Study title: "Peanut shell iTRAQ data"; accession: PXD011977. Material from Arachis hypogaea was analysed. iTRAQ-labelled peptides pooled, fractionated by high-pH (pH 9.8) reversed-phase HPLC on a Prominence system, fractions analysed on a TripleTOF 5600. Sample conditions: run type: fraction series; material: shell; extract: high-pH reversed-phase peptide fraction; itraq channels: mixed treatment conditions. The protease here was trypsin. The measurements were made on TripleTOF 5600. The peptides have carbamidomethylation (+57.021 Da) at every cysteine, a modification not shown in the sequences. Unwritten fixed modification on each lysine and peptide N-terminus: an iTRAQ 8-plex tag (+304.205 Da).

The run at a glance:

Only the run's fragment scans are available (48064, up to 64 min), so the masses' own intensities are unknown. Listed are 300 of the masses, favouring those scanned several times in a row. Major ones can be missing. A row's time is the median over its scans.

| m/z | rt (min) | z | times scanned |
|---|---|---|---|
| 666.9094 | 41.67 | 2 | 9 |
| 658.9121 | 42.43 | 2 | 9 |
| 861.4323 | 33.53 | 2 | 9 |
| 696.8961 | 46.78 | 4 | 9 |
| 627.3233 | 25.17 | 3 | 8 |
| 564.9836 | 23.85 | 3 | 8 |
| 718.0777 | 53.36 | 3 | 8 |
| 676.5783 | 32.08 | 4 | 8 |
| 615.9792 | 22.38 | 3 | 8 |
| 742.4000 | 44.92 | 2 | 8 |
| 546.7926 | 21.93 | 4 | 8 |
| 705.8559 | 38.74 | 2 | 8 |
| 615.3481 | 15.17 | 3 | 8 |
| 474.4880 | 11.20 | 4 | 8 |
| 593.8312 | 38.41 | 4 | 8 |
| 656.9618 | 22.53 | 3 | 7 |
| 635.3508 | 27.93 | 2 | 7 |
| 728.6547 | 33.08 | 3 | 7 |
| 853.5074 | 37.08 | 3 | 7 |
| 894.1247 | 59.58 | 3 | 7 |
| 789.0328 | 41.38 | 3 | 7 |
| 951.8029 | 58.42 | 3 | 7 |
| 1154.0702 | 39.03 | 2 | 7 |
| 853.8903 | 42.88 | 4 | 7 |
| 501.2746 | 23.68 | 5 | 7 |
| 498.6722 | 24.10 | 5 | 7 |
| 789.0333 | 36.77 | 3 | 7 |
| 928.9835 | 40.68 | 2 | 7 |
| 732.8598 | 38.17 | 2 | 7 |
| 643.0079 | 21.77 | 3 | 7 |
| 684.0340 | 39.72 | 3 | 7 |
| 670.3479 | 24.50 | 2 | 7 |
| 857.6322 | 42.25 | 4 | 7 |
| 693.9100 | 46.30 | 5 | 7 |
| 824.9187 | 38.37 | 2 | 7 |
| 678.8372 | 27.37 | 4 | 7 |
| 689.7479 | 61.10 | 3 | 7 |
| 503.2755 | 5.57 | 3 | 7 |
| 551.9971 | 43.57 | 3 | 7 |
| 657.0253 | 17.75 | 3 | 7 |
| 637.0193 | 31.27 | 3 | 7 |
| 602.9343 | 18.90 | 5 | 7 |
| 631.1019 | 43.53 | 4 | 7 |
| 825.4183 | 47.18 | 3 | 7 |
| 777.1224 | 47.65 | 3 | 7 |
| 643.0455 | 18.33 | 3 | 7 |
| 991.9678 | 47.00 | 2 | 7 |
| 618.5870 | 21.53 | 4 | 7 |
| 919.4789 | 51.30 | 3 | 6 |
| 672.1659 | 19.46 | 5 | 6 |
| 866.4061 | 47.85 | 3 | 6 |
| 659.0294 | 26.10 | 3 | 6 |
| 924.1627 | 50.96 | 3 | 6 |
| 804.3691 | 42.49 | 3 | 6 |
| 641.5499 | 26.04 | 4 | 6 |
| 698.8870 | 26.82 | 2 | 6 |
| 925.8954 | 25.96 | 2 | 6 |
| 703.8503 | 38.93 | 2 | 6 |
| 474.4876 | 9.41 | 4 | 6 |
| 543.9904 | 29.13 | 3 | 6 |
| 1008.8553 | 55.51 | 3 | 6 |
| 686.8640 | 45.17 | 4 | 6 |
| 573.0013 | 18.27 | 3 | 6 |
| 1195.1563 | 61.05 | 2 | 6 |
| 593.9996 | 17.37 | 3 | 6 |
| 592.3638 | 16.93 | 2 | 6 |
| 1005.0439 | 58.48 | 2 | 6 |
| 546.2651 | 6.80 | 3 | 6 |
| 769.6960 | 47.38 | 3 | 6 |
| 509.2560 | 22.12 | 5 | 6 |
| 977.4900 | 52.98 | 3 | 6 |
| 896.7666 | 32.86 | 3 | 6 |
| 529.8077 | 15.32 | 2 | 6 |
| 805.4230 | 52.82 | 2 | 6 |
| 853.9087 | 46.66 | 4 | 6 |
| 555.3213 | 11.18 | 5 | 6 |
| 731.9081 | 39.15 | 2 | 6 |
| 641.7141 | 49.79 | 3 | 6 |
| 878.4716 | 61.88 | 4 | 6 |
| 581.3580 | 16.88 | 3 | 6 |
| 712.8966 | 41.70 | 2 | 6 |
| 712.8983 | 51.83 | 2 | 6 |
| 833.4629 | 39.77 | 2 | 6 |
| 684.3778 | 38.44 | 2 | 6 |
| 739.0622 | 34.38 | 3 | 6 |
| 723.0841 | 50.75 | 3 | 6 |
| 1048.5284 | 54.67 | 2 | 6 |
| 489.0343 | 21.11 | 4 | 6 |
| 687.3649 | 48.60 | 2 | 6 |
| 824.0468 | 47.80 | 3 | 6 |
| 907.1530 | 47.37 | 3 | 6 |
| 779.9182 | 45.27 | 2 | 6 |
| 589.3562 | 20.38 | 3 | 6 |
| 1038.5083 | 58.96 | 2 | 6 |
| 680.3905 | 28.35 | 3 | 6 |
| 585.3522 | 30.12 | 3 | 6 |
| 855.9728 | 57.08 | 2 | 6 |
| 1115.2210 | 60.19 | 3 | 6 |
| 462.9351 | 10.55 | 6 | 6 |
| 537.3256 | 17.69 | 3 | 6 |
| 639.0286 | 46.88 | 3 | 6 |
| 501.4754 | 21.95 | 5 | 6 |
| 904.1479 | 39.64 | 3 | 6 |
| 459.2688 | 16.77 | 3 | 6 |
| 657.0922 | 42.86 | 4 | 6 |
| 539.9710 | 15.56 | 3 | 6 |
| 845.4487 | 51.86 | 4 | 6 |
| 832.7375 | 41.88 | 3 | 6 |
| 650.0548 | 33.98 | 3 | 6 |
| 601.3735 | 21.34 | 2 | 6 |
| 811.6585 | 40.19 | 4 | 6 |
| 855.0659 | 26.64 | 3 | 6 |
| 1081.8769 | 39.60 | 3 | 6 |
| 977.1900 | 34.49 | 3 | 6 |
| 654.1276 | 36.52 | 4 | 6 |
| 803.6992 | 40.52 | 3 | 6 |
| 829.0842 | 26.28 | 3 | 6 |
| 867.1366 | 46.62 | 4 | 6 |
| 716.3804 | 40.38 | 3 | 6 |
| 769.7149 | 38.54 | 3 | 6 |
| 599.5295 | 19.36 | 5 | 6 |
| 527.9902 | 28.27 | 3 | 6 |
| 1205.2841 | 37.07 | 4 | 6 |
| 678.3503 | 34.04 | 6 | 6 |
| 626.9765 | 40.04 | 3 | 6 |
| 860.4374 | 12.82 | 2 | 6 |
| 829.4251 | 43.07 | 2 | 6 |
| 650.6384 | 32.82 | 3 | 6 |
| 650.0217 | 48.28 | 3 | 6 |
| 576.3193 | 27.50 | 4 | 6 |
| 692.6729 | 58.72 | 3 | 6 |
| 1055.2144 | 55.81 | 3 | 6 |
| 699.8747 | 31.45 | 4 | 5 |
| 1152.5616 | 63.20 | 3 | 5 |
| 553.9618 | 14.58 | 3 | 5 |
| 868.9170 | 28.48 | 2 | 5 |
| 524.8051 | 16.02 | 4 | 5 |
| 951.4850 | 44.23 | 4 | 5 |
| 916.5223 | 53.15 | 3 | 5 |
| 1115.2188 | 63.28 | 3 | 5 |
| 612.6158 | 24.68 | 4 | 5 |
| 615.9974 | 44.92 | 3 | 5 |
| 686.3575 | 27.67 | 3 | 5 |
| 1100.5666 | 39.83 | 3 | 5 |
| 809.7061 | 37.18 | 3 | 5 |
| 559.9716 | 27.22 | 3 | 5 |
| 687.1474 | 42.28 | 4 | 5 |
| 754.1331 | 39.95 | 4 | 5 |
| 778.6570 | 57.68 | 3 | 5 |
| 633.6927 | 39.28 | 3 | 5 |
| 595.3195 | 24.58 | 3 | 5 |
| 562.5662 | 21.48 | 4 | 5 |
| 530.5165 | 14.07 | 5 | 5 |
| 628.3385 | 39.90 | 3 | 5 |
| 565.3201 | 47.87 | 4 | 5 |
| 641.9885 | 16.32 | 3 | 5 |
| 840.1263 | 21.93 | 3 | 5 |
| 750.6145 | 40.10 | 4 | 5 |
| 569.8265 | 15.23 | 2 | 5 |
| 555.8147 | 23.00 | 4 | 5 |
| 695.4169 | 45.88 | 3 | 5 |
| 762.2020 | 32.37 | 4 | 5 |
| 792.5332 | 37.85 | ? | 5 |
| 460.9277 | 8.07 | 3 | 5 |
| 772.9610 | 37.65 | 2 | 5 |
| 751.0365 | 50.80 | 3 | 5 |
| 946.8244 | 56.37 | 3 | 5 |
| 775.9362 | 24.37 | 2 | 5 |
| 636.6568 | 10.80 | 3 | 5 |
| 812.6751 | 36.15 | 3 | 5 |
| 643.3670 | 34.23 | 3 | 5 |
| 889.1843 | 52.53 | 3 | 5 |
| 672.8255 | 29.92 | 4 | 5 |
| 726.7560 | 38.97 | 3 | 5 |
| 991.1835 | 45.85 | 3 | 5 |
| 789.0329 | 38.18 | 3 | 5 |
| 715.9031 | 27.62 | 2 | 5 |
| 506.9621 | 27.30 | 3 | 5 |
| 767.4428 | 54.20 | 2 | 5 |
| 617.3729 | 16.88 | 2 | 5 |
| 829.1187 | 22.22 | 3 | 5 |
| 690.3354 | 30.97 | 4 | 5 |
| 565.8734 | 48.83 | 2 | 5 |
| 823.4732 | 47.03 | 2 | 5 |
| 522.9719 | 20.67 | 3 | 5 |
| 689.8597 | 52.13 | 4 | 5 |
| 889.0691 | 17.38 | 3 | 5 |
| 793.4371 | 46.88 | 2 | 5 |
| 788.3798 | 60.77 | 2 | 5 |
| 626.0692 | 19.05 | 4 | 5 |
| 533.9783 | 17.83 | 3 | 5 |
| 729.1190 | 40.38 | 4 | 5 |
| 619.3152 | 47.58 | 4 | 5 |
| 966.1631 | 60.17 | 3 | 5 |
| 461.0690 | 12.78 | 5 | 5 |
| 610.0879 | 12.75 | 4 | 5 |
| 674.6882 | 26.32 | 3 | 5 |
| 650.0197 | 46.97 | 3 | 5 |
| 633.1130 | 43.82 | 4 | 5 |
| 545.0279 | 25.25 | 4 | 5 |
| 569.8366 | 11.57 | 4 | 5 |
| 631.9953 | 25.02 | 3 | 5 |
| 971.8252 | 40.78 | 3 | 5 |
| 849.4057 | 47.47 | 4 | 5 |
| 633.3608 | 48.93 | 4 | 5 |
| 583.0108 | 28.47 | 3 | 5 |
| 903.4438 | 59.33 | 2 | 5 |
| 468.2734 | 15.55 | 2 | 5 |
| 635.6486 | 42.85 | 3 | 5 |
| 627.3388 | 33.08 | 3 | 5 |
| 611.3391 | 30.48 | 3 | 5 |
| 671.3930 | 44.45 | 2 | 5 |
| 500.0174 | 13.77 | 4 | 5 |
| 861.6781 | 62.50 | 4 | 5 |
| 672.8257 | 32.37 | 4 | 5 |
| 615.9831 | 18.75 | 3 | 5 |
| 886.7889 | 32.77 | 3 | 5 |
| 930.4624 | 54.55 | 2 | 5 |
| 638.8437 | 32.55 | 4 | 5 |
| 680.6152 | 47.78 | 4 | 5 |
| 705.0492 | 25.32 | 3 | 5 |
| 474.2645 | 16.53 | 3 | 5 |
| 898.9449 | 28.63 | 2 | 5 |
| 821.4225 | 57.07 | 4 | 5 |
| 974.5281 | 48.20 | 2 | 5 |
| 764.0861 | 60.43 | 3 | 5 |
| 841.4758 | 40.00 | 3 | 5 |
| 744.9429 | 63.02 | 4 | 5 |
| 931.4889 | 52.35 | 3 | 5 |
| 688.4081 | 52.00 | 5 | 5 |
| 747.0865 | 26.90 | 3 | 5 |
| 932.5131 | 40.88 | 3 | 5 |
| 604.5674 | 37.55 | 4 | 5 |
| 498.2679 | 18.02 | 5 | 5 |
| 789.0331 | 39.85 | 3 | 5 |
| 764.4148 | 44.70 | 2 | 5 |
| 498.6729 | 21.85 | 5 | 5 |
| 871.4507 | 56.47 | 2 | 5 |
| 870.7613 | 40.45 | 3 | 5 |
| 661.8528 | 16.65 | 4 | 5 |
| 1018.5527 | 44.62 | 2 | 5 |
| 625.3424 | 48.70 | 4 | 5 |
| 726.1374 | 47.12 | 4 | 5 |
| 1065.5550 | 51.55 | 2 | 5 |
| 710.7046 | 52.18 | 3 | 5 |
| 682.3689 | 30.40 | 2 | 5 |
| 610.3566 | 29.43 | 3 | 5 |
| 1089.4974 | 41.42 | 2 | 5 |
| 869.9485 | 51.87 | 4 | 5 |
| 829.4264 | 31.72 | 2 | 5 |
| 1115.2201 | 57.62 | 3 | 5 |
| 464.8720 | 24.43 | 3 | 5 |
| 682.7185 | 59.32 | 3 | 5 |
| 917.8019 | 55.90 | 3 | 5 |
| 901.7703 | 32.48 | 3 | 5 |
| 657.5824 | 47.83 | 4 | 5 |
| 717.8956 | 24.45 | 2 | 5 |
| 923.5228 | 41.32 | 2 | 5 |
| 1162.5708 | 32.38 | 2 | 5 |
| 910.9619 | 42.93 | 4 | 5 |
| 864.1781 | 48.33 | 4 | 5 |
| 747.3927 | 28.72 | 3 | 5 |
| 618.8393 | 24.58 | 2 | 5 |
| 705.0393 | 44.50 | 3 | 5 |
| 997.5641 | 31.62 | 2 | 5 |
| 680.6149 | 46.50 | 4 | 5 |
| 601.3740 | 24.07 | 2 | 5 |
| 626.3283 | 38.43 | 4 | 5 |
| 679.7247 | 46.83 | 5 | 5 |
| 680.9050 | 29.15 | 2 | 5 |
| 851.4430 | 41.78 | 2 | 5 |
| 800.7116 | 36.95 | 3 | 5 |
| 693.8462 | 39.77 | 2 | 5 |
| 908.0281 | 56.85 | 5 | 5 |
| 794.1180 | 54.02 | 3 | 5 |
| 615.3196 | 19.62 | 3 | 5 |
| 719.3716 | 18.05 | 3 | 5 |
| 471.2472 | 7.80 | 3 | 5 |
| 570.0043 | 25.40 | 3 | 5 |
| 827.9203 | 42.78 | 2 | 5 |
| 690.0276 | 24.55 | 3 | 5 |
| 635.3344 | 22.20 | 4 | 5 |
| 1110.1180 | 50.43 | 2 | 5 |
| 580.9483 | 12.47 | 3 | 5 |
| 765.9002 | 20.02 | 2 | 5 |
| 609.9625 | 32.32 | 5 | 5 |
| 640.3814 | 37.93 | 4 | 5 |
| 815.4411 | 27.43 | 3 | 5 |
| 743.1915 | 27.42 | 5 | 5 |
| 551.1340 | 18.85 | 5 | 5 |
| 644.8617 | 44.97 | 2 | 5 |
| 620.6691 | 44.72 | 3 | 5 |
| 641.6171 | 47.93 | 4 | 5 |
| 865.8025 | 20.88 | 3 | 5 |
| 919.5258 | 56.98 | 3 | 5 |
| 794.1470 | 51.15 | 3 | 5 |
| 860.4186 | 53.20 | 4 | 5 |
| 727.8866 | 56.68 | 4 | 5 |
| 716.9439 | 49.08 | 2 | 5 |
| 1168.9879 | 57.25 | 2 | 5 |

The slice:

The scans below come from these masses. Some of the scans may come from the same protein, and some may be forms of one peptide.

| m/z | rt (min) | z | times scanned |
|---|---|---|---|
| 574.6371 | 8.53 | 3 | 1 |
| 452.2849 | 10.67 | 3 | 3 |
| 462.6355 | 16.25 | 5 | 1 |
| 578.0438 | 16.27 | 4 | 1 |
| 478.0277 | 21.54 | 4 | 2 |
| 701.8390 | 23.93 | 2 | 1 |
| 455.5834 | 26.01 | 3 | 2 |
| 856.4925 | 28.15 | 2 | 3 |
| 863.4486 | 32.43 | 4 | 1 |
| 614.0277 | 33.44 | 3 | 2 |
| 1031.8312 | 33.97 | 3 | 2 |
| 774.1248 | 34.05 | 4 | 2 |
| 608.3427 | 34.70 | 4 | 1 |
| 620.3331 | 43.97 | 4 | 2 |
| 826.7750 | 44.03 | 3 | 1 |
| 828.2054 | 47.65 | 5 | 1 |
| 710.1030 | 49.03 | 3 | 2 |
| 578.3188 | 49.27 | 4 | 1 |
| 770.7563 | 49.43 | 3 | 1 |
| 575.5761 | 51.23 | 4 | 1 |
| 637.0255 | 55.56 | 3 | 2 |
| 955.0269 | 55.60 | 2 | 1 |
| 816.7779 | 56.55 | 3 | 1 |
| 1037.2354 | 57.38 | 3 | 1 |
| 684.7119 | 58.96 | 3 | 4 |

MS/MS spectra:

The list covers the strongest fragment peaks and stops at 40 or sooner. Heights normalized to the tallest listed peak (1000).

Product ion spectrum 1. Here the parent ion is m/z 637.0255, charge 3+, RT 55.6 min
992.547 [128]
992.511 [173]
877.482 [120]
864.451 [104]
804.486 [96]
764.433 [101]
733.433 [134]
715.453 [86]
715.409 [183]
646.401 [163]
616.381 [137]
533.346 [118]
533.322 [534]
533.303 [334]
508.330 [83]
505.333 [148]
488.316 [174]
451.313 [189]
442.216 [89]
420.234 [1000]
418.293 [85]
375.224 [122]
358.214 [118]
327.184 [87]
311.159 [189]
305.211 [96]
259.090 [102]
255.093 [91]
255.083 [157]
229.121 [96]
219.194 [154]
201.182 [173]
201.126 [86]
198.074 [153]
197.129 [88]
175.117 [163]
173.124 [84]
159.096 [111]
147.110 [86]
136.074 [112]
What each peak is:
- y1, 175.117
- cleaved tag, 305.211
- b1, 420.234
- y4, 488.316
- a2, 505.333
- b2, 533.322
- y5, 616.381
- b3, 646.401
- b4, 733.433
- y7, 877.482
- y8, 992.511
Ranked matches:
1. DLISAIDNFQLSLR	99%

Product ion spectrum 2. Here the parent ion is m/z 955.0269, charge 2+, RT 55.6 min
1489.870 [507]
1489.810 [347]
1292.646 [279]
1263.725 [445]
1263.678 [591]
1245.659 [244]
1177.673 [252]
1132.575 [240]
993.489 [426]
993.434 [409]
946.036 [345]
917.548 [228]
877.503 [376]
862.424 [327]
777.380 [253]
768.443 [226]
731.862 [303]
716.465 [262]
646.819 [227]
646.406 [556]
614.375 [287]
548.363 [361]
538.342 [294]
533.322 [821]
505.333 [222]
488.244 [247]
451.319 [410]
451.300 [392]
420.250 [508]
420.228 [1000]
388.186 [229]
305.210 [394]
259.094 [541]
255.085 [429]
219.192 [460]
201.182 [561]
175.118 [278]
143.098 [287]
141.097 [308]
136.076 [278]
The same neutral mass as scan 1, at another charge and at about the same time. Shared peaks include that scan's b2, b3, y1 and y7.
What each peak is:
- y1, 175.118
- cleaved tag, 305.210
- y8-NH3^2, 488.244
- a2, 505.333
- b2, 533.322
- b3, 646.406
- y7, 877.503
- b6, 917.548
- precursor-H2O^2, 946.036
- y11-H2O, 1245.659
- y11, 1263.678
- y13, 1489.810
Ranked matches:
1. DLISAIDNFQLSLR	90%

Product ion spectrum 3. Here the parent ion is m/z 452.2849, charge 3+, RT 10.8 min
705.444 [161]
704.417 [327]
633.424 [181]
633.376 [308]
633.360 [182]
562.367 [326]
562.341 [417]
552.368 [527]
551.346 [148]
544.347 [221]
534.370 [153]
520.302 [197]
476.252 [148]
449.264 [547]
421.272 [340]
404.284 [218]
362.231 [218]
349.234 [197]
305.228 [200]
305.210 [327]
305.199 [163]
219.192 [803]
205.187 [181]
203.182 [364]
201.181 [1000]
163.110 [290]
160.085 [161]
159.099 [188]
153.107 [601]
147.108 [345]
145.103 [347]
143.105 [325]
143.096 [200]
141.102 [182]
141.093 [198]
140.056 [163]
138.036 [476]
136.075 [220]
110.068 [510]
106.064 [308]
What each peak is:
- cleaved tag, 305.210
- b1, 362.231
- a2, 421.272
- b2, 449.264
- b3-H2O, 544.347
- y2, 552.368
- b3, 562.341
- b4, 633.376
- y3-H2O, 633.424
- b5, 704.417
- y4-NH3, 705.444
Ranked matches:
1. GSLAAVTK	85%
2. another sequence or form	15%

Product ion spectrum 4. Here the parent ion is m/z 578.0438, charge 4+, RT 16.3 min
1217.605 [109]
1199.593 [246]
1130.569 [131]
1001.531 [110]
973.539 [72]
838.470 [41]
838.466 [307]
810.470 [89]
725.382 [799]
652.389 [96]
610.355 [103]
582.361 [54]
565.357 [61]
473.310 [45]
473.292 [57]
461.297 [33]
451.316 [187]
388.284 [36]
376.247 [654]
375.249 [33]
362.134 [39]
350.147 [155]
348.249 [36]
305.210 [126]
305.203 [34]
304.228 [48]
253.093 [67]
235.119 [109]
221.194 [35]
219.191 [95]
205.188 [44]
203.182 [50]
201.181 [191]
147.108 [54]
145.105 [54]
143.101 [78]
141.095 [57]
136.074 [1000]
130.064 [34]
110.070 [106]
What each peak is:
- Imm-H, 110.070
- Imm-Y, 136.074
- internal PH, 235.119
- internal HD, 253.093
- cleaved tag, 305.210
- a1, 348.249
- b1, 376.247
- y1, 451.316
- y2, 565.357
- a3, 582.361
- b3, 610.355
- y3, 652.389
- b4, 725.382
- a5, 810.470
- b5, 838.470
- a6, 973.539
- b6, 1001.531
- b7, 1130.569
- b8-H2O, 1199.593
- b8, 1217.605
Ranked matches:
1. APHDLYESYYNSNK	99%

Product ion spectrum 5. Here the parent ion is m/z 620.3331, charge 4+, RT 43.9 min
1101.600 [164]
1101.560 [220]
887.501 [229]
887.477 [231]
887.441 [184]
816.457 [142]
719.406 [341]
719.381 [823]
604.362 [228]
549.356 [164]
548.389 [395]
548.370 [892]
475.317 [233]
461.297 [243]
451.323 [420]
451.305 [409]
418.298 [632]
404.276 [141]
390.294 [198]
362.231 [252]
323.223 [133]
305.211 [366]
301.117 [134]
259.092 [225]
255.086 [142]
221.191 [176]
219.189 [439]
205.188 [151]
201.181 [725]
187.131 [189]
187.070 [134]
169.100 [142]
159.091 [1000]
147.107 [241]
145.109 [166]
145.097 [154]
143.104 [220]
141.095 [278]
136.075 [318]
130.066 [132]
What each peak is:
- Imm-W, 159.091
- internal GE, 187.070
- cleaved tag, 305.211
- a1, 390.294
- b1, 418.298
- y1, 451.323
- b2, 475.317
- y2, 548.370
- b3, 604.362
- b4, 719.381
- b6, 887.477
- b8, 1101.560
Ranked matches:
1. IGEDPAVDVWMADNLPK	99%

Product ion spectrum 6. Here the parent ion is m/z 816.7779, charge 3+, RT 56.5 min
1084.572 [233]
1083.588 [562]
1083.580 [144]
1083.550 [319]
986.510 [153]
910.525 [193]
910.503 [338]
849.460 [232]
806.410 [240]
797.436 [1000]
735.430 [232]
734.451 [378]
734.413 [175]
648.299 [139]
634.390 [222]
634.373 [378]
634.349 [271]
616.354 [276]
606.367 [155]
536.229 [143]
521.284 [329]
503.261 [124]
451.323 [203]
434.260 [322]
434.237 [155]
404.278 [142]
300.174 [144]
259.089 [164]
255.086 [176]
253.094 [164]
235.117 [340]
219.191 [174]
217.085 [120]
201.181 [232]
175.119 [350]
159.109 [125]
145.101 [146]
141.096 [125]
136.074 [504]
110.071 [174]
What each peak is:
- Imm-H, 110.071
- Imm-Y, 136.074
- y1, 175.119
- internal HD, 253.094
- b1, 434.260
- b2, 521.284
- internal PHDW, 536.229
- a3, 606.367
- b3-H2O, 616.354
- b3, 634.373
- b4, 797.436
- y6, 849.460
- b5, 910.525
- y7, 986.510
- y8, 1083.580
Ranked matches:
1. ESIYLLDNIPHDWLFLR	99%

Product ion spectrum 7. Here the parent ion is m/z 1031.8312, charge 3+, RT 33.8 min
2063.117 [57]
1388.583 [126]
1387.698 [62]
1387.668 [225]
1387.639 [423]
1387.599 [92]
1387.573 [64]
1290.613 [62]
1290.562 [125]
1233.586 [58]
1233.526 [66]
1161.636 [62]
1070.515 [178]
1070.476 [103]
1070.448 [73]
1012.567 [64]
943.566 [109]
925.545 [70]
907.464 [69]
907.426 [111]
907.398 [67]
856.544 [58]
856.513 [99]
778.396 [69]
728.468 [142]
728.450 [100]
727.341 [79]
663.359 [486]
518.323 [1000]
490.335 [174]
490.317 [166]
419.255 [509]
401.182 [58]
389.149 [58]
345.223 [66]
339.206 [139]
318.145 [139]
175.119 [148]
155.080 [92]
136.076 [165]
What each peak is:
- Imm-Y, 136.076
- internal PG, 155.080
- y1, 175.119
- internal PGY, 318.145
- y3, 345.223
- b1, 419.255
- a2, 490.335
- b2, 518.323
- y6, 663.359
- b4, 728.468
- y7, 778.396
- b5, 856.513
- y16-H2O^2, 907.398
- y8, 907.426
- b6-H2O, 925.545
- b6, 943.566
- b7-H2O, 1012.567
- y9, 1070.476
- b8, 1161.636
- y11, 1290.562
- y12, 1387.639
Ranked matches:
1. NVPLQSSMTVTDEPGYYEDGNFGIR	99%

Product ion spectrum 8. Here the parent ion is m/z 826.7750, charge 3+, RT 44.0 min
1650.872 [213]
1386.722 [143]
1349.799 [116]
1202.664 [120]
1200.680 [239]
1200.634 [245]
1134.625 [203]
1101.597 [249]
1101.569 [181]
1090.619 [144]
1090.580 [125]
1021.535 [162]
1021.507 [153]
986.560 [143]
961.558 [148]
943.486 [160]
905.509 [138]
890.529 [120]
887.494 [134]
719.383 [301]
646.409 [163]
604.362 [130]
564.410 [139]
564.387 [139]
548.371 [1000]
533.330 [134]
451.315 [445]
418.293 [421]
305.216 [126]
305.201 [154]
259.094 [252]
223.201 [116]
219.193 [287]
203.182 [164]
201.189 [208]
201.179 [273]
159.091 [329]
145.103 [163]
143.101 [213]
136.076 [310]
The same neutral mass as scan 5, at another charge and at about the same time. Recurring here: that scan's b1, b3, b4, b6, b8, y1 and y2.
What each peak is:
- Imm-W, 159.091
- b1, 418.293
- y1, 451.315
- y2, 548.371
- b3, 604.362
- b4, 719.383
- b6, 887.494
- y5, 890.529
- y6, 961.558
- b7, 986.560
- b8, 1101.569
- b9, 1200.634
- b10, 1386.722
Ranked matches:
1. IGEDPAVDVWMADNLPK	99%

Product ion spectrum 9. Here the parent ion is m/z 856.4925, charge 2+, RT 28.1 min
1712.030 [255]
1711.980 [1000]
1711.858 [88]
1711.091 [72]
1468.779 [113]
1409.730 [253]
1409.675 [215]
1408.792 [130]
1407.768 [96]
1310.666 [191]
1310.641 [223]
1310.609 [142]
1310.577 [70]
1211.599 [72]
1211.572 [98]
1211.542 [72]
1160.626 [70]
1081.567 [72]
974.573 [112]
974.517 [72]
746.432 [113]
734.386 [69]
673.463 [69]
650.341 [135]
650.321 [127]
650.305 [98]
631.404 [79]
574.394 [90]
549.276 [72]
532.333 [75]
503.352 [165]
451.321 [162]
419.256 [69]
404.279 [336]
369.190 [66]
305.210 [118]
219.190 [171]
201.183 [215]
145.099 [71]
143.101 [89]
What each peak is:
- cleaved tag, 305.210
- b1, 419.256
- y1, 451.321
- b2, 532.333
- b3, 631.404
- b4, 746.432
- y6, 1081.567
- b7, 1160.626
- precursor, 1711.980
Ranked matches:
1. NLVDEVWTK	90%
Likely also present: VVAVEFDTYPNR (2+), giving y4 549.276, y5 650.321, y10 1211.572, y11 1310.641

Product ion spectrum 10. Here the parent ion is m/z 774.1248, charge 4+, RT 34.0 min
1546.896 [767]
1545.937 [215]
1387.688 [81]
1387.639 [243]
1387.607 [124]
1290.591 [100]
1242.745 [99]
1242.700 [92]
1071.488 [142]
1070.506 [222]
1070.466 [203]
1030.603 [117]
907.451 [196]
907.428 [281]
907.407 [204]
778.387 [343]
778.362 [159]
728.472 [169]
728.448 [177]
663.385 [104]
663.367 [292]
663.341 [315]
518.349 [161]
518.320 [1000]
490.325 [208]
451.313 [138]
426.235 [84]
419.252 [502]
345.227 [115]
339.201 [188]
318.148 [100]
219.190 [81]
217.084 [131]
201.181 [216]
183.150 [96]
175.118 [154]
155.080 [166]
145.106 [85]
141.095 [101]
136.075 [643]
The same neutral mass as scan 7, at another charge and at about the same time. The peaks in common include scan 7's b2, b4, y1, y3, y6, y7, y8 and y12.
What each peak is:
- Imm-Y, 136.075
- y1, 175.118
- internal TD, 217.084
- internal PGY, 318.148
- y3, 345.227
- b1, 419.252
- internal PLQS, 426.235
- a2, 490.325
- b2, 518.320
- y6, 663.367
- b4, 728.472
- y7, 778.387
- y16-H2O^2, 907.407
- y8, 907.428
- b7, 1030.603
- y9, 1070.506
- y11, 1290.591
- y12, 1387.639
Ranked matches:
1. NVPLQSSMTVTDEPGYYEDGNFGIR	99%

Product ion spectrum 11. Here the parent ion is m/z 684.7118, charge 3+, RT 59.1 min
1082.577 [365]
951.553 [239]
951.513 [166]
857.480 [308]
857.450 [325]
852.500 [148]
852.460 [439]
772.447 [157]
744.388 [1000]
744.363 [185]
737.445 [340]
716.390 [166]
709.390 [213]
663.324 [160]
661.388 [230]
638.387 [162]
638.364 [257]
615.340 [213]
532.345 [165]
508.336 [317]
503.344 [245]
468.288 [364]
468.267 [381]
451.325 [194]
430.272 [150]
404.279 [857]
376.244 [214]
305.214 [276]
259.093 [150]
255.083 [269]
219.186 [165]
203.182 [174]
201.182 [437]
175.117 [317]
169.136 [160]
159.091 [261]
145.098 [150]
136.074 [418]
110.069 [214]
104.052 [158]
What each peak is:
- Imm-M, 104.052
- Imm-H, 110.069
- Imm-Y, 136.074
- y1, 175.117
- y4, 430.272
- b1, 468.267
- b2, 615.340
- y6, 638.364
- a3, 716.390
- y7, 737.445
- b3, 744.388
- y8, 852.460
- b4, 857.480
- y9, 951.553
- y10, 1082.577
Ranked matches:
1. YFEIIMVDVAHAAIR	99%

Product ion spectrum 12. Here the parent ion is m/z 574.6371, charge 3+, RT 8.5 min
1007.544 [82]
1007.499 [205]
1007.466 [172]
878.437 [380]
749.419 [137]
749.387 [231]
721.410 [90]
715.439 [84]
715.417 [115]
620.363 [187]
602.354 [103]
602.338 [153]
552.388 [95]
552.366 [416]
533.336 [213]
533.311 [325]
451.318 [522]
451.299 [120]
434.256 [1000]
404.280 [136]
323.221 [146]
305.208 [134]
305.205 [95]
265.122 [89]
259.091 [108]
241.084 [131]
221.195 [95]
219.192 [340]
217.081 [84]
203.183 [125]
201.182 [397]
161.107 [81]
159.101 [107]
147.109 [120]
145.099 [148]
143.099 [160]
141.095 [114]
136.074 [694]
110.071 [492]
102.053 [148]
What each peak is:
- Imm-Y, 136.074
- internal SE, 217.081
- internal EE-H2O, 241.084
- internal EE, 259.091
- b1, 434.256
- y1, 451.318
- y2, 552.366
- b3-H2O, 602.338
- b3, 620.363
- y3, 715.439
- b4, 749.387
- b5, 878.437
- b6, 1007.499
Ranked matches:
1. EVSEEEYTK	99%

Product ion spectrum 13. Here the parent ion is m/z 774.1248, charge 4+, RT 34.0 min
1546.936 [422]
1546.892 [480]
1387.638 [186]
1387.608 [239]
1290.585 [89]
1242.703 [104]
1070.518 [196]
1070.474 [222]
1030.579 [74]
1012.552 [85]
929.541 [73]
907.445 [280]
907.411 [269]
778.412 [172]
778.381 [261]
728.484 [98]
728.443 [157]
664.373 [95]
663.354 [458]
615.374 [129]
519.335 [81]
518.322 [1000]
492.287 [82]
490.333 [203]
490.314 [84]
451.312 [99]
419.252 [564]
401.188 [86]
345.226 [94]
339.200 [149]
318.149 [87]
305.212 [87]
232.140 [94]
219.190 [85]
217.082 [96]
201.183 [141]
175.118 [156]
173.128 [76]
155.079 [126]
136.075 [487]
The same precursor as scan 10 and at about the same time. The peaks in common include that scan's b2, y1, y3, y6, y7, y8, y11 and y12.
What each peak is:
- Imm-Y, 136.075
- y1, 175.118
- internal TD, 217.082
- cleaved tag, 305.212
- internal PLQ, 339.200
- y3, 345.226
- b1, 419.252
- a2, 490.333
- y4, 492.287
- b2, 518.322
- b3, 615.374
- y6, 663.354
- y7, 778.381
- y8, 907.411
- b7, 1030.579
- y9, 1070.474
- y11, 1290.585
- y12, 1387.638
Ranked matches:
1. NVPLQSSMTVTDEPGYYEDGNFGIR	99%

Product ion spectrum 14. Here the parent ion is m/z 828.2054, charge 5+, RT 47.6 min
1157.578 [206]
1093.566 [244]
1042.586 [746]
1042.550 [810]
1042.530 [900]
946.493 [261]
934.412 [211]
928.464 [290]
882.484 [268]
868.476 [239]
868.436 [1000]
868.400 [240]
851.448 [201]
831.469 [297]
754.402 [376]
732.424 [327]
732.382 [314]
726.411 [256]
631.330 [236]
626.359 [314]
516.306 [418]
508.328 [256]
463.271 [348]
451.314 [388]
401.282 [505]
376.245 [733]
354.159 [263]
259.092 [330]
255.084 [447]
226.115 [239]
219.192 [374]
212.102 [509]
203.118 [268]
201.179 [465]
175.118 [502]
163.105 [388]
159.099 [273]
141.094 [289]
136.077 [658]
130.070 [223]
What each peak is:
- Imm-Y, 136.077
- y1, 175.118
- internal NP, 212.102
- internal PQ, 226.115
- b1, 376.245
- y3, 401.282
- b2, 463.271
- y4, 516.306
- y5, 631.330
- y6, 732.382
- b4, 754.402
- y7, 831.469
- b5, 868.436
- y8-NH3, 928.464
- y9, 1042.550
- b7, 1093.566
- y10, 1157.578
Ranked matches:
1. ASYQNPQGAQNENDPTNTTIFVGNLDPNVTDDLLR picked at isotope +1	45%
2. ASYQNPQGAQN(+0.98)ENDPTNTTIFVGNLDPNVTDDLLR	10%
3. ASYQNPQGAQNEN(+0.98)DPTNTTIFVGNLDPNVTDDLLR	10%
4. ASYQNPQGAQNENDPTN(+0.98)TTIFVGNLDPNVTDDLLR	10%
5. another sequence or form	25%

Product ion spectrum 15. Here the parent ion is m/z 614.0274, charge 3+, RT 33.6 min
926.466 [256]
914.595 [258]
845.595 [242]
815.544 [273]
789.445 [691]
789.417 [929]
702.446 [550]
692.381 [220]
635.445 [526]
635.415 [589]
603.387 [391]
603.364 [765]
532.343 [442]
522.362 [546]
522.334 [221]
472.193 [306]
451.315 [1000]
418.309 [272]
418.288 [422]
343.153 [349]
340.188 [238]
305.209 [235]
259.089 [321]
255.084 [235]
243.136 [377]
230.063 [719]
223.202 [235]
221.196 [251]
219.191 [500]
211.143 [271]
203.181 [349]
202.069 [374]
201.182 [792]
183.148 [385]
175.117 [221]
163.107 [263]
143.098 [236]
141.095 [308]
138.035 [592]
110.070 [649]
What each peak is:
- Imm-H, 110.070
- y1, 175.117
- internal PLE, 340.188
- b2, 532.343
- b3, 603.387
- y6, 692.381
- b4, 702.446
- y7, 789.417
- b5, 815.544
- b6, 914.595
- y8, 926.466
Ranked matches:
1. INAVIVHPLEFAGR	99%

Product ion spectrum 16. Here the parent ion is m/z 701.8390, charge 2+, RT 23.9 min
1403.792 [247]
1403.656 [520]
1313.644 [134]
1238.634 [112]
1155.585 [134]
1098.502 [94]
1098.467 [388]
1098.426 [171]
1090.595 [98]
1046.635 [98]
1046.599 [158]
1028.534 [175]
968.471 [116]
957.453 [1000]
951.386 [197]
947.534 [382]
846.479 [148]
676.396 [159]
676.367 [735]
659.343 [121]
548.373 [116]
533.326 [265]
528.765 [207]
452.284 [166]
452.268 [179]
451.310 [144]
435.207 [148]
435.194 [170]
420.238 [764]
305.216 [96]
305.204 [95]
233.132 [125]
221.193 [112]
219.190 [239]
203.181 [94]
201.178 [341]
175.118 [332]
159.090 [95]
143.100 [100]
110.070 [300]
What each peak is:
- Imm-W, 159.090
- y1, 175.118
- y3, 435.207
- b1, 452.284
- y8, 951.386
- b6, 968.471
Ranked matches:
1. FGWSAN(+0.98)MER	30%
2. another sequence or form	70%

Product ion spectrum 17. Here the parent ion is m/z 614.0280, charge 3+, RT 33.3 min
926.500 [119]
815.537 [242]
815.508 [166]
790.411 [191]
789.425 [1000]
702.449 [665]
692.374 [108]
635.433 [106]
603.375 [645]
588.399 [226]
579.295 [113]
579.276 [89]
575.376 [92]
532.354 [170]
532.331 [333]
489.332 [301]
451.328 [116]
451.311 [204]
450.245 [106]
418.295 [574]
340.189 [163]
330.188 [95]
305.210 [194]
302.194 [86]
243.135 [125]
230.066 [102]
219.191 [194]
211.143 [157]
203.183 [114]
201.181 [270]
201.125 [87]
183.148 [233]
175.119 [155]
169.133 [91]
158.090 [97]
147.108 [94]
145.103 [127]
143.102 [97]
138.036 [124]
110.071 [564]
The same precursor as scan 15 and at about the same time. Recurring here: scan 15's b2, b3, b4, b5, y1, y6 and y7.
What each peak is:
- Imm-H, 110.071
- y1-NH3, 158.090
- y1, 175.119
- internal PL-CO, 183.148
- internal PL, 211.143
- internal LE, 243.135
- cleaved tag, 305.210
- internal PLE, 340.189
- b1, 418.295
- y4, 450.245
- b2, 532.331
- a3, 575.376
- y5, 579.295
- b3, 603.375
- y6, 692.374
- b4, 702.449
- y7, 789.425
- b5, 815.537
- y8, 926.500
Ranked matches:
1. INAVIVHPLEFAGR	99%

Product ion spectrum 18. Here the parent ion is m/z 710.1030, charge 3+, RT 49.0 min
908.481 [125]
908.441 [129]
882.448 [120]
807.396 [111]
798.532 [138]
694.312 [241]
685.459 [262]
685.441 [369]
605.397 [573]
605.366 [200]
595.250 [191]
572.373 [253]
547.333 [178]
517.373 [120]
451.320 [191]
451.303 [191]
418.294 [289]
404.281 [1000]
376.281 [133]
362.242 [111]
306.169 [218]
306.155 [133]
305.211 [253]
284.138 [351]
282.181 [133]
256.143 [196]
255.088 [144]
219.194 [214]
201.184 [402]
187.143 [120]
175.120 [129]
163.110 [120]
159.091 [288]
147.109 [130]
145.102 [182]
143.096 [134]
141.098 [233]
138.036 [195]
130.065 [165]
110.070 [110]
What each peak is:
- Imm-W, 159.091
- internal PAI, 282.181
- a1, 376.281
- b1, 404.281
- y1, 451.320
- b3, 572.373
- y3, 605.397
- b4, 685.459
- b5, 798.532
Ranked matches:
1. VPAIIISPWIEPGK	90%

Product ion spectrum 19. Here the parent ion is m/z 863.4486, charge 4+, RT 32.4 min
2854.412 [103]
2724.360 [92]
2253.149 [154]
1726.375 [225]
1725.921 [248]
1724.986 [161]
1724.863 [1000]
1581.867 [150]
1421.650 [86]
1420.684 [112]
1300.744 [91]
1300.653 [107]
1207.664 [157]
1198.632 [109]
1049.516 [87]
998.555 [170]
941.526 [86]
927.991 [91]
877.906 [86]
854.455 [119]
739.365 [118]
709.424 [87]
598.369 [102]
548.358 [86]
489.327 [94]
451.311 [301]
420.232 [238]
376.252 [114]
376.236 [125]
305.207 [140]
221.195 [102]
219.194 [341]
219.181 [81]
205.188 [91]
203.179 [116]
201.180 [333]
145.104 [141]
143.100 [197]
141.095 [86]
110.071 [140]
What each peak is:
- Imm-H, 110.071
- b1, 420.232
- y1, 451.311
- y3-H2O, 709.424
- b4, 739.365
- b11^2, 927.991
- y5, 941.526
- y6, 998.555
- y8, 1198.632
- b9, 1581.867
- b14, 2253.149
- b19, 2724.360
Ranked matches:
1. DFGDEKPLAWSHFNAEGDVEFK	90%

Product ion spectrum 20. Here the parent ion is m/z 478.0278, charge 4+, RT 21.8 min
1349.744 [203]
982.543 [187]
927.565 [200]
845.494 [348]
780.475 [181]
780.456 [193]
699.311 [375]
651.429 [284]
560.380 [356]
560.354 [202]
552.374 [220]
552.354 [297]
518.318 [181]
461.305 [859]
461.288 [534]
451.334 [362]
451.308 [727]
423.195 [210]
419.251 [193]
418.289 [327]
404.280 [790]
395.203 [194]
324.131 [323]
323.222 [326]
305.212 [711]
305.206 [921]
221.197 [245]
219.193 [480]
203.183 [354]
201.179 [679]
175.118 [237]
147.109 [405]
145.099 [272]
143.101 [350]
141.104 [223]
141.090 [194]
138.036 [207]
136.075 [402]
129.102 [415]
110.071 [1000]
What each peak is:
- Imm-H, 110.071
- cleaved tag, 305.212
- internal DAH, 324.131
- b1, 404.280
- b2, 461.305
- y2, 552.374
- b3, 560.380
- y3, 651.429
- y4, 780.475
- b6, 845.494
- y9, 1349.744
Ranked matches:
1. VGVVDAHFEVTK	99%

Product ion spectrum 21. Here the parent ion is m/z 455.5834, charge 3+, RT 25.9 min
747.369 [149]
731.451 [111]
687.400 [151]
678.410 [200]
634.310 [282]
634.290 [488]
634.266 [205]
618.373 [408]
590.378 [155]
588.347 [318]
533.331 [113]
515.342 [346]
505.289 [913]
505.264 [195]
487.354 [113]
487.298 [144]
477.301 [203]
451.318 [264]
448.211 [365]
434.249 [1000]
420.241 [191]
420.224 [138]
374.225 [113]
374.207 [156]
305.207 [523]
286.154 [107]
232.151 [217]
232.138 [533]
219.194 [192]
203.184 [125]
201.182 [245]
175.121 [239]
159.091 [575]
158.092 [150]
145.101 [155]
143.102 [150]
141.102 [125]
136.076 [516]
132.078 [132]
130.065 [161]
What each peak is:
- y1-NH3, 158.092
- Imm-W, 159.091
- y1, 175.121
- y2, 232.138
- cleaved tag, 305.207
- b1, 434.249
- y4, 448.211
- a2, 477.301
- b2, 505.289
- a3, 590.378
- b3, 618.373
- y5, 634.290
- b4, 731.451
- y6, 747.369
Ranked matches:
1. EALLWTDGR	99%

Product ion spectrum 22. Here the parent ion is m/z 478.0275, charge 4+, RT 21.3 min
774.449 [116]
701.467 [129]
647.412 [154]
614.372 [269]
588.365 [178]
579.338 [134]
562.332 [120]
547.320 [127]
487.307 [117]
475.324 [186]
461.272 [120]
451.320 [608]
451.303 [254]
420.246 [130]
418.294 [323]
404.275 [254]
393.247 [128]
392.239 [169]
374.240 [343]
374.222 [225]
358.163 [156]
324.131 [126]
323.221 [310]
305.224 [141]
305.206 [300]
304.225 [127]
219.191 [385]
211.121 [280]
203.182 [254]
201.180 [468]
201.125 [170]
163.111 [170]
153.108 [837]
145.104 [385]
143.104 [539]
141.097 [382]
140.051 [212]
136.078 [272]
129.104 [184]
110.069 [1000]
What each peak is:
- Imm-H, 110.069
- b1, 404.275
- y1, 451.320
Ranked matches:
1. VGVVDAHFEVTK	45%
2. another sequence or form	55%

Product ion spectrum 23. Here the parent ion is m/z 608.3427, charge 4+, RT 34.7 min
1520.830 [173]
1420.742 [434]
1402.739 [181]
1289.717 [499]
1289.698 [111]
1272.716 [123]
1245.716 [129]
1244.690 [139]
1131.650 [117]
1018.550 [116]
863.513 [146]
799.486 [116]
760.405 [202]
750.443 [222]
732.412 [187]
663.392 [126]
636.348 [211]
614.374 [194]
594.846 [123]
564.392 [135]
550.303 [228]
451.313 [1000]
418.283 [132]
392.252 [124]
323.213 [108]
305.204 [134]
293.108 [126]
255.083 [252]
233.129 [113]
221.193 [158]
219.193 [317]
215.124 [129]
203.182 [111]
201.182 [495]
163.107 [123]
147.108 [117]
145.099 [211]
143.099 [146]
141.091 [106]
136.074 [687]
What each peak is:
- Imm-Y, 136.074
- b1, 392.252
- y1, 451.313
- b8^2, 594.846
- y2, 614.374
- b9-H2O^2, 636.348
- b6, 1018.550
- b7, 1131.650
- b9-NH3, 1272.716
- b9, 1289.717
Ranked matches:
1. SMRPLELGTM(+15.99)VIGQ(-17.03)YK	35%
2. another sequence or form	65%

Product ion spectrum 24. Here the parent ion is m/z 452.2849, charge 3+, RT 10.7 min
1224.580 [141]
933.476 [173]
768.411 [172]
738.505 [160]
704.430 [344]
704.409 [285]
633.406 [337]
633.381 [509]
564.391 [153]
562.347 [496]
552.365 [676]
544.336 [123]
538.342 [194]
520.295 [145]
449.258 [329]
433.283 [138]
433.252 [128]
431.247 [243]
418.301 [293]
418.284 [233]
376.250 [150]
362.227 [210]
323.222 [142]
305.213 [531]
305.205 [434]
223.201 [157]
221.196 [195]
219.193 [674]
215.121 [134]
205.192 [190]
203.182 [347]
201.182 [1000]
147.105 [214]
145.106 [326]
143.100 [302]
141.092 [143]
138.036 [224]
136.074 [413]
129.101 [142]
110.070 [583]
Same precursor as scan 3 and at about the same time. Shared peaks include that scan's b1, b2, b3, b4, b5 and y2.
What each peak is:
- cleaved tag, 305.213
- b1, 362.227
- b2-H2O, 431.247
- b2, 449.258
- b3-H2O, 544.336
- y2, 552.365
- b3, 562.347
- b4, 633.381
- y3-H2O, 633.406
- b5, 704.430
Ranked matches:
1. GSLAAVTK	90%

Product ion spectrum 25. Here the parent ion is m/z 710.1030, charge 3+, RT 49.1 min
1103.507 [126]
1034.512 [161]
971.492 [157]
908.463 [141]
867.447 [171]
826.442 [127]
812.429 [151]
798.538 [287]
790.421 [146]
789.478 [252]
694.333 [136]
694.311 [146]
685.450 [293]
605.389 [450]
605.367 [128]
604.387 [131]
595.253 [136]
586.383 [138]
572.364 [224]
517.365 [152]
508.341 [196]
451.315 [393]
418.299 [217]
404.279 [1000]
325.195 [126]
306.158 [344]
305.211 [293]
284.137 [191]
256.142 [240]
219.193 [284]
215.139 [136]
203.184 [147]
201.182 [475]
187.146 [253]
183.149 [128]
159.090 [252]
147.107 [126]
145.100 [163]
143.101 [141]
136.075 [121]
The same precursor as scan 18 and at about the same time. Recurring here: scan 18's b1, b3, b4, b5, y1 and y3.
What each peak is:
- Imm-W, 159.090
- cleaved tag, 305.211
- b1, 404.279
- y1, 451.315
- y2, 508.341
- b3, 572.364
- y3, 605.389
- b4, 685.450
- b5, 798.538
Ranked matches:
1. VPAIIISPWIEPGK	99%

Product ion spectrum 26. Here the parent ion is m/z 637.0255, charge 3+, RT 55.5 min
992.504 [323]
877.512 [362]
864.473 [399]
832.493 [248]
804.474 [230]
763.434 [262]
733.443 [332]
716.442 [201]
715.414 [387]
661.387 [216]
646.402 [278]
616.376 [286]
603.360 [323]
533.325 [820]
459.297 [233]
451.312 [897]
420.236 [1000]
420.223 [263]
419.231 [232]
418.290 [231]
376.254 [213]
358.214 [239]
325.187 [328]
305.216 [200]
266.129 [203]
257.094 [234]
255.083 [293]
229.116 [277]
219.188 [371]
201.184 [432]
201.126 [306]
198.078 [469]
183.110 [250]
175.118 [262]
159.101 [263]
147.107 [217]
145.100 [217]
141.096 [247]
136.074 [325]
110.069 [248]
The same precursor as scan 1 and at about the same time. Recurring here: scan 1's b1, b2, b3, b4, y1, y5 and y8.
What each peak is:
- y1, 175.118
- y3-NH3, 358.214
- b1, 420.236
- b2, 533.325
- y5, 616.376
- b3, 646.402
- b4-H2O, 715.414
- b4, 733.443
- y6, 763.434
- b5, 804.474
- y8, 992.504
Ranked matches:
1. DLISAIDNFQLSLR	99%

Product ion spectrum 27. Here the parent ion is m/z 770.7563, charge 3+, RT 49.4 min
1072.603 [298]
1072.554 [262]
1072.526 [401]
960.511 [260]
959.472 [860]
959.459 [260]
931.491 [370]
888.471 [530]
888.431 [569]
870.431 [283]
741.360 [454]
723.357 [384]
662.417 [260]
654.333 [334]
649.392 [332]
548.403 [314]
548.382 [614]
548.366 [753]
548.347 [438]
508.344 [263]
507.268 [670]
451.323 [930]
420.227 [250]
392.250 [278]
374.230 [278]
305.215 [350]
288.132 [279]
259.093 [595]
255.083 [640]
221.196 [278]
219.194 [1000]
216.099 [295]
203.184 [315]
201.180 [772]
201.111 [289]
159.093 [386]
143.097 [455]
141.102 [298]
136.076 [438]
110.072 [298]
What each peak is:
- b1, 392.250
- y1, 451.323
- b2, 507.268
- y2, 548.366
- b3, 654.333
- y3, 662.417
- b4-H2O, 723.357
- b4, 741.360
- b5-H2O, 870.431
- b5, 888.431
- b6, 959.472
- b7, 1072.554
Ranked matches:
1. SDFSFALFTGGLTNPK	99%

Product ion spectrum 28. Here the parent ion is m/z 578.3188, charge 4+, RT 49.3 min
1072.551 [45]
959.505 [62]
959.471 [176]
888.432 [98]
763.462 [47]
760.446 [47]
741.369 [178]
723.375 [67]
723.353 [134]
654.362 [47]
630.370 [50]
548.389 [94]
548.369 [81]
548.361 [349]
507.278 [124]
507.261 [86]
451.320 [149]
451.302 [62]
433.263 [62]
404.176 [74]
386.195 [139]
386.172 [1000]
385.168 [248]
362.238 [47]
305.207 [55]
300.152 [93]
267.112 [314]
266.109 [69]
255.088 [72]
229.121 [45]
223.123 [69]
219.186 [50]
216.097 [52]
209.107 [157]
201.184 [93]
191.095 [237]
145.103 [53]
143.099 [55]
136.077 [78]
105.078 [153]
The same neutral mass as scan 27, at another charge and at about the same time. The peaks in common include that scan's b2, b4, b5, b6, b7, y1 and y2.
What each peak is:
- internal TGG, 216.097
- y1, 451.320
- b2, 507.278
- y2, 548.369
- b4-H2O, 723.353
- b4, 741.369
- y4, 763.462
- b5, 888.432
- b6, 959.471
- b7, 1072.551
Ranked matches:
1. SDFSFALFTGGLTNPK	99%

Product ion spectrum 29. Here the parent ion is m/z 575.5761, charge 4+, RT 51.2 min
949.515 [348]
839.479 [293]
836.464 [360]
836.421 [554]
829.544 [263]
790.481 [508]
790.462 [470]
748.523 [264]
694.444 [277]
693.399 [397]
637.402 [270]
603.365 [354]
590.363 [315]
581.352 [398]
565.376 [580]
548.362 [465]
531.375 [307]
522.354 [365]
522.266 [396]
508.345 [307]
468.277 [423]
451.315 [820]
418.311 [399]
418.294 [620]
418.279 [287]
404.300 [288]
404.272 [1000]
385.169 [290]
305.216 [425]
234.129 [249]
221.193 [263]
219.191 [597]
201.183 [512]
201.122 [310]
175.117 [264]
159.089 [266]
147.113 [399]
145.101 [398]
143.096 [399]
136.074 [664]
What each peak is:
- Imm-Y, 136.074
- y1, 451.315
- b1, 468.277
- y2, 522.354
- b2, 581.352
- b3, 694.444
- y5, 839.479
Ranked matches:
1. YLIIDIN(+0.98)YFPGYAK	50%
2. YLIIDINYFPGYAK picked at isotope +1	25%
3. VWMDLYSIPVPGAGGK picked at isotope +1	15%
4. another sequence or form	10%

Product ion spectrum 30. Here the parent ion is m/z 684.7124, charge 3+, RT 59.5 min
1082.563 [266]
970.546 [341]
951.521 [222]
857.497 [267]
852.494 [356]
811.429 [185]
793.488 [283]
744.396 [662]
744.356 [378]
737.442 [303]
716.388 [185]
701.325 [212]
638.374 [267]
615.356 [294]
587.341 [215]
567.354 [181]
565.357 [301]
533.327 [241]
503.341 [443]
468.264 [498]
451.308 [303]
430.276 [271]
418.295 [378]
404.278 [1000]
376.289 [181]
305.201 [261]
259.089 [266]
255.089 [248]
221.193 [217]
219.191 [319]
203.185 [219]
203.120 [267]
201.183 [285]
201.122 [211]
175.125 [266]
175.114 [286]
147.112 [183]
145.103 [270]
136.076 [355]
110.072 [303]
Same precursor as scan 11 and at about the same time. Recurring here: that scan's b3, y4, y6, y7 and y10.
What each peak is:
- Imm-H, 110.072
- Imm-Y, 136.076
- y4, 430.276
- a2, 587.341
- b2, 615.356
- y6, 638.374
- a3, 716.388
- y7, 737.442
- b3, 744.396
- y9, 951.521
- b5, 970.546
- y10, 1082.563
Ranked matches:
1. YFEIIMVDVAHAAIR	99%

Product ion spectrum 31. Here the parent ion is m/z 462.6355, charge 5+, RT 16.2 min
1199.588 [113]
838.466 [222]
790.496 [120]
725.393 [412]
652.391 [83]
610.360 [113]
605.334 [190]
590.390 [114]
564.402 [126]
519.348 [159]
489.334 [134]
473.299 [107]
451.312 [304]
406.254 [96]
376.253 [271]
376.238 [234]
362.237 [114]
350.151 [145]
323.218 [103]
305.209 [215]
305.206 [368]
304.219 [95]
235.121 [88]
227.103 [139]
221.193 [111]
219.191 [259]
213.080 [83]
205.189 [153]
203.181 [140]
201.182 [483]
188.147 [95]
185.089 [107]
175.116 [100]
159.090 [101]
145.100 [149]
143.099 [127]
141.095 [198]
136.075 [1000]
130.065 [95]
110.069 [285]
Same neutral mass as scan 4, at another charge and at about the same time. The peaks in common include that scan's b1, b3, b4, b5, y1 and y3.
What each peak is:
- Imm-H, 110.069
- Imm-Y, 136.075
- cleaved tag, 305.209
- b1, 376.253
- y1, 451.312
- b2, 473.299
- b3, 610.360
- y3, 652.391
- b4, 725.393
- b5, 838.466
- b8-H2O, 1199.588
Ranked matches:
1. APHDLYESYYNSNK	99%

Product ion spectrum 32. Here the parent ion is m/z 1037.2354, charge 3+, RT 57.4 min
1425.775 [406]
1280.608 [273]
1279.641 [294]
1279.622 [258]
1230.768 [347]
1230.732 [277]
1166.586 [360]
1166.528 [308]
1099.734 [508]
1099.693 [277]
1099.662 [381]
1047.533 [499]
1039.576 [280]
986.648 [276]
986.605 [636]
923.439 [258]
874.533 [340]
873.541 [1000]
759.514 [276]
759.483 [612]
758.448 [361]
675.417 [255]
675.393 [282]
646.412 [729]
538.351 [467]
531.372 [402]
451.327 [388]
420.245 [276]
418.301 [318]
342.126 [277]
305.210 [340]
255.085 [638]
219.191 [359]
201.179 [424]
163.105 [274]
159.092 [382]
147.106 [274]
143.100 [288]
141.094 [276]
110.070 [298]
What each peak is:
- Imm-H, 110.070
- Imm-W, 159.092
- b1, 418.301
- y1, 451.327
- b2, 531.372
- y2, 538.351
- b3, 646.412
- y3, 675.417
- b4, 759.483
- b5, 873.541
- b6, 986.605
- b7, 1099.693
- b8, 1230.732
- b10-NH3, 1425.775
Ranked matches:
1. LIDLNLLMPDEISWLNSYHSK	99%

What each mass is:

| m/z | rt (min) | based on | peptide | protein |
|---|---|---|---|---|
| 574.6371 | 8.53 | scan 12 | EVSEEEYTK | Endoplasmin homolog (A0A445CCH7) |
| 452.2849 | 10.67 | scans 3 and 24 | GSLAAVTK | Xaa-Pro aminopeptidase P (A0A444Z9S5) |
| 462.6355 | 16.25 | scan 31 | APHDLYESYYNSNK | Endoplasmin homolog (A0A445CCH7) |
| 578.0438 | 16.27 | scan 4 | APHDLYESYYNSNK | Endoplasmin homolog (A0A445CCH7) |
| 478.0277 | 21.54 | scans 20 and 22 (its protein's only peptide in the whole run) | VGVVDAHFEVTK | Globin domain-containing protein (A0A445E3R6) (rests on one peptide) |
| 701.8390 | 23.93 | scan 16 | FGWSAN(+0.98)MER (only a guess) | Endoplasmin homolog (A0A445CCH7), if the peptide is right |
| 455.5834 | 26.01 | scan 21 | EALLWTDGR | Xaa-Pro aminopeptidase P (A0A444Z9S5) |
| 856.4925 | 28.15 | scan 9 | NLVDEVWTK | Xaa-Pro aminopeptidase P (A0A444Z9S5) |
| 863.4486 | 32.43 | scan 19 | DFGDEKPLAWSHFNAEGDVEFK | Endoplasmin homolog (A0A445CCH7) |
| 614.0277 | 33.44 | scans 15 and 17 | INAVIVHPLEFAGR | Xaa-Pro aminopeptidase P (A0A444Z9S5) |
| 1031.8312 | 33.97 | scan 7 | NVPLQSSMTVTDEPGYYEDGNFGIR | Xaa-Pro aminopeptidase P (A0A444Z9S5) |
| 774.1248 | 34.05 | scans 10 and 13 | NVPLQSSMTVTDEPGYYEDGNFGIR | Xaa-Pro aminopeptidase P (A0A444Z9S5) |
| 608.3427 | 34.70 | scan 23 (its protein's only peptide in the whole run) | SMRPLELGTM(+15.99)VIGQ(-17.03)YK (only a guess) | Glucose-6-phosphate 1-dehydrogenase (A0A445DAE4), if the peptide is right (rests on one peptide) |
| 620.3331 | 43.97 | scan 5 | IGEDPAVDVWMADNLPK | Xaa-Pro aminopeptidase P (A0A444Z9S5) |
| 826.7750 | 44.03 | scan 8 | IGEDPAVDVWMADNLPK | Xaa-Pro aminopeptidase P (A0A444Z9S5) |
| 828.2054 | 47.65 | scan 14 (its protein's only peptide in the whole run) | ASYQNPQGAQNENDPTNTTIFVGNLDPNVTDDLLR picked at isotope +1 (only a guess) | RRM domain-containing protein (A0A444ZCM0), if the peptide is right (rests on one peptide) |
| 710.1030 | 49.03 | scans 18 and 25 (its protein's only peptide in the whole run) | VPAIIISPWIEPGK | Non-specific phospholipase (A0A445BNE9) (rests on one peptide) |
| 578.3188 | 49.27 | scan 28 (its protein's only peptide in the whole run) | SDFSFALFTGGLTNPK | Purple acid phosphatase (A0A445DPC3) (rests on one peptide) |
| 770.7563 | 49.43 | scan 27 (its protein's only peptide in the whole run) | SDFSFALFTGGLTNPK | Purple acid phosphatase (A0A445DPC3) (rests on one peptide) |
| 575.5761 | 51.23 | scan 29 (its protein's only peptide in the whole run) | YLIIDIN(+0.98)YFPGYAK (only a guess) | ITPK1, if the peptide is right (rests on one peptide) |
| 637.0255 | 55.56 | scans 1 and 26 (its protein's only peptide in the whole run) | DLISAIDNFQLSLR | Indole-3-acetic acid-amido synthetase GH3.6 (A0A445CKW0) (rests on one peptide) |
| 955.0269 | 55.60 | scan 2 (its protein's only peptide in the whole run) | DLISAIDNFQLSLR | Indole-3-acetic acid-amido synthetase GH3.6 (A0A445CKW0) (rests on one peptide) |
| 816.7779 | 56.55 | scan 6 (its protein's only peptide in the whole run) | ESIYLLDNIPHDWLFLR | sterol 3beta-glucosyltransferase (A0A445ECG6) (rests on one peptide) |
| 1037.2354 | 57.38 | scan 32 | LIDLNLLMPDEISWLNSYHSK | Xaa-Pro aminopeptidase P (A0A444Z9S5) |
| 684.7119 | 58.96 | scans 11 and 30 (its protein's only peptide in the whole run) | YFEIIMVDVAHAAIR | Ribosomal protein L15 (A0A444Z8Q2) (rests on one peptide) |

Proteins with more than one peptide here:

- Scans 3, 5, 7, 8, 9, 10, 13, 15, 17, 21, 24 and 32: 7 peptides of Xaa-Pro aminopeptidase P (Ahy_B05g079414, A0A444Z9S5). These scans cover residues 61-69, 87-103, 139-147, 153-166, 273-280, 573-597 and 633-653 of its 679 residues.
- Scans 4, 12, 19 and 31: 3 peptides of Endoplasmin homolog (Ahy_A07g034704, A0A445CCH7). These scans cover residues 353-361, 369-390 and 399-412 of its 805 residues. Scan 16 may belong here too.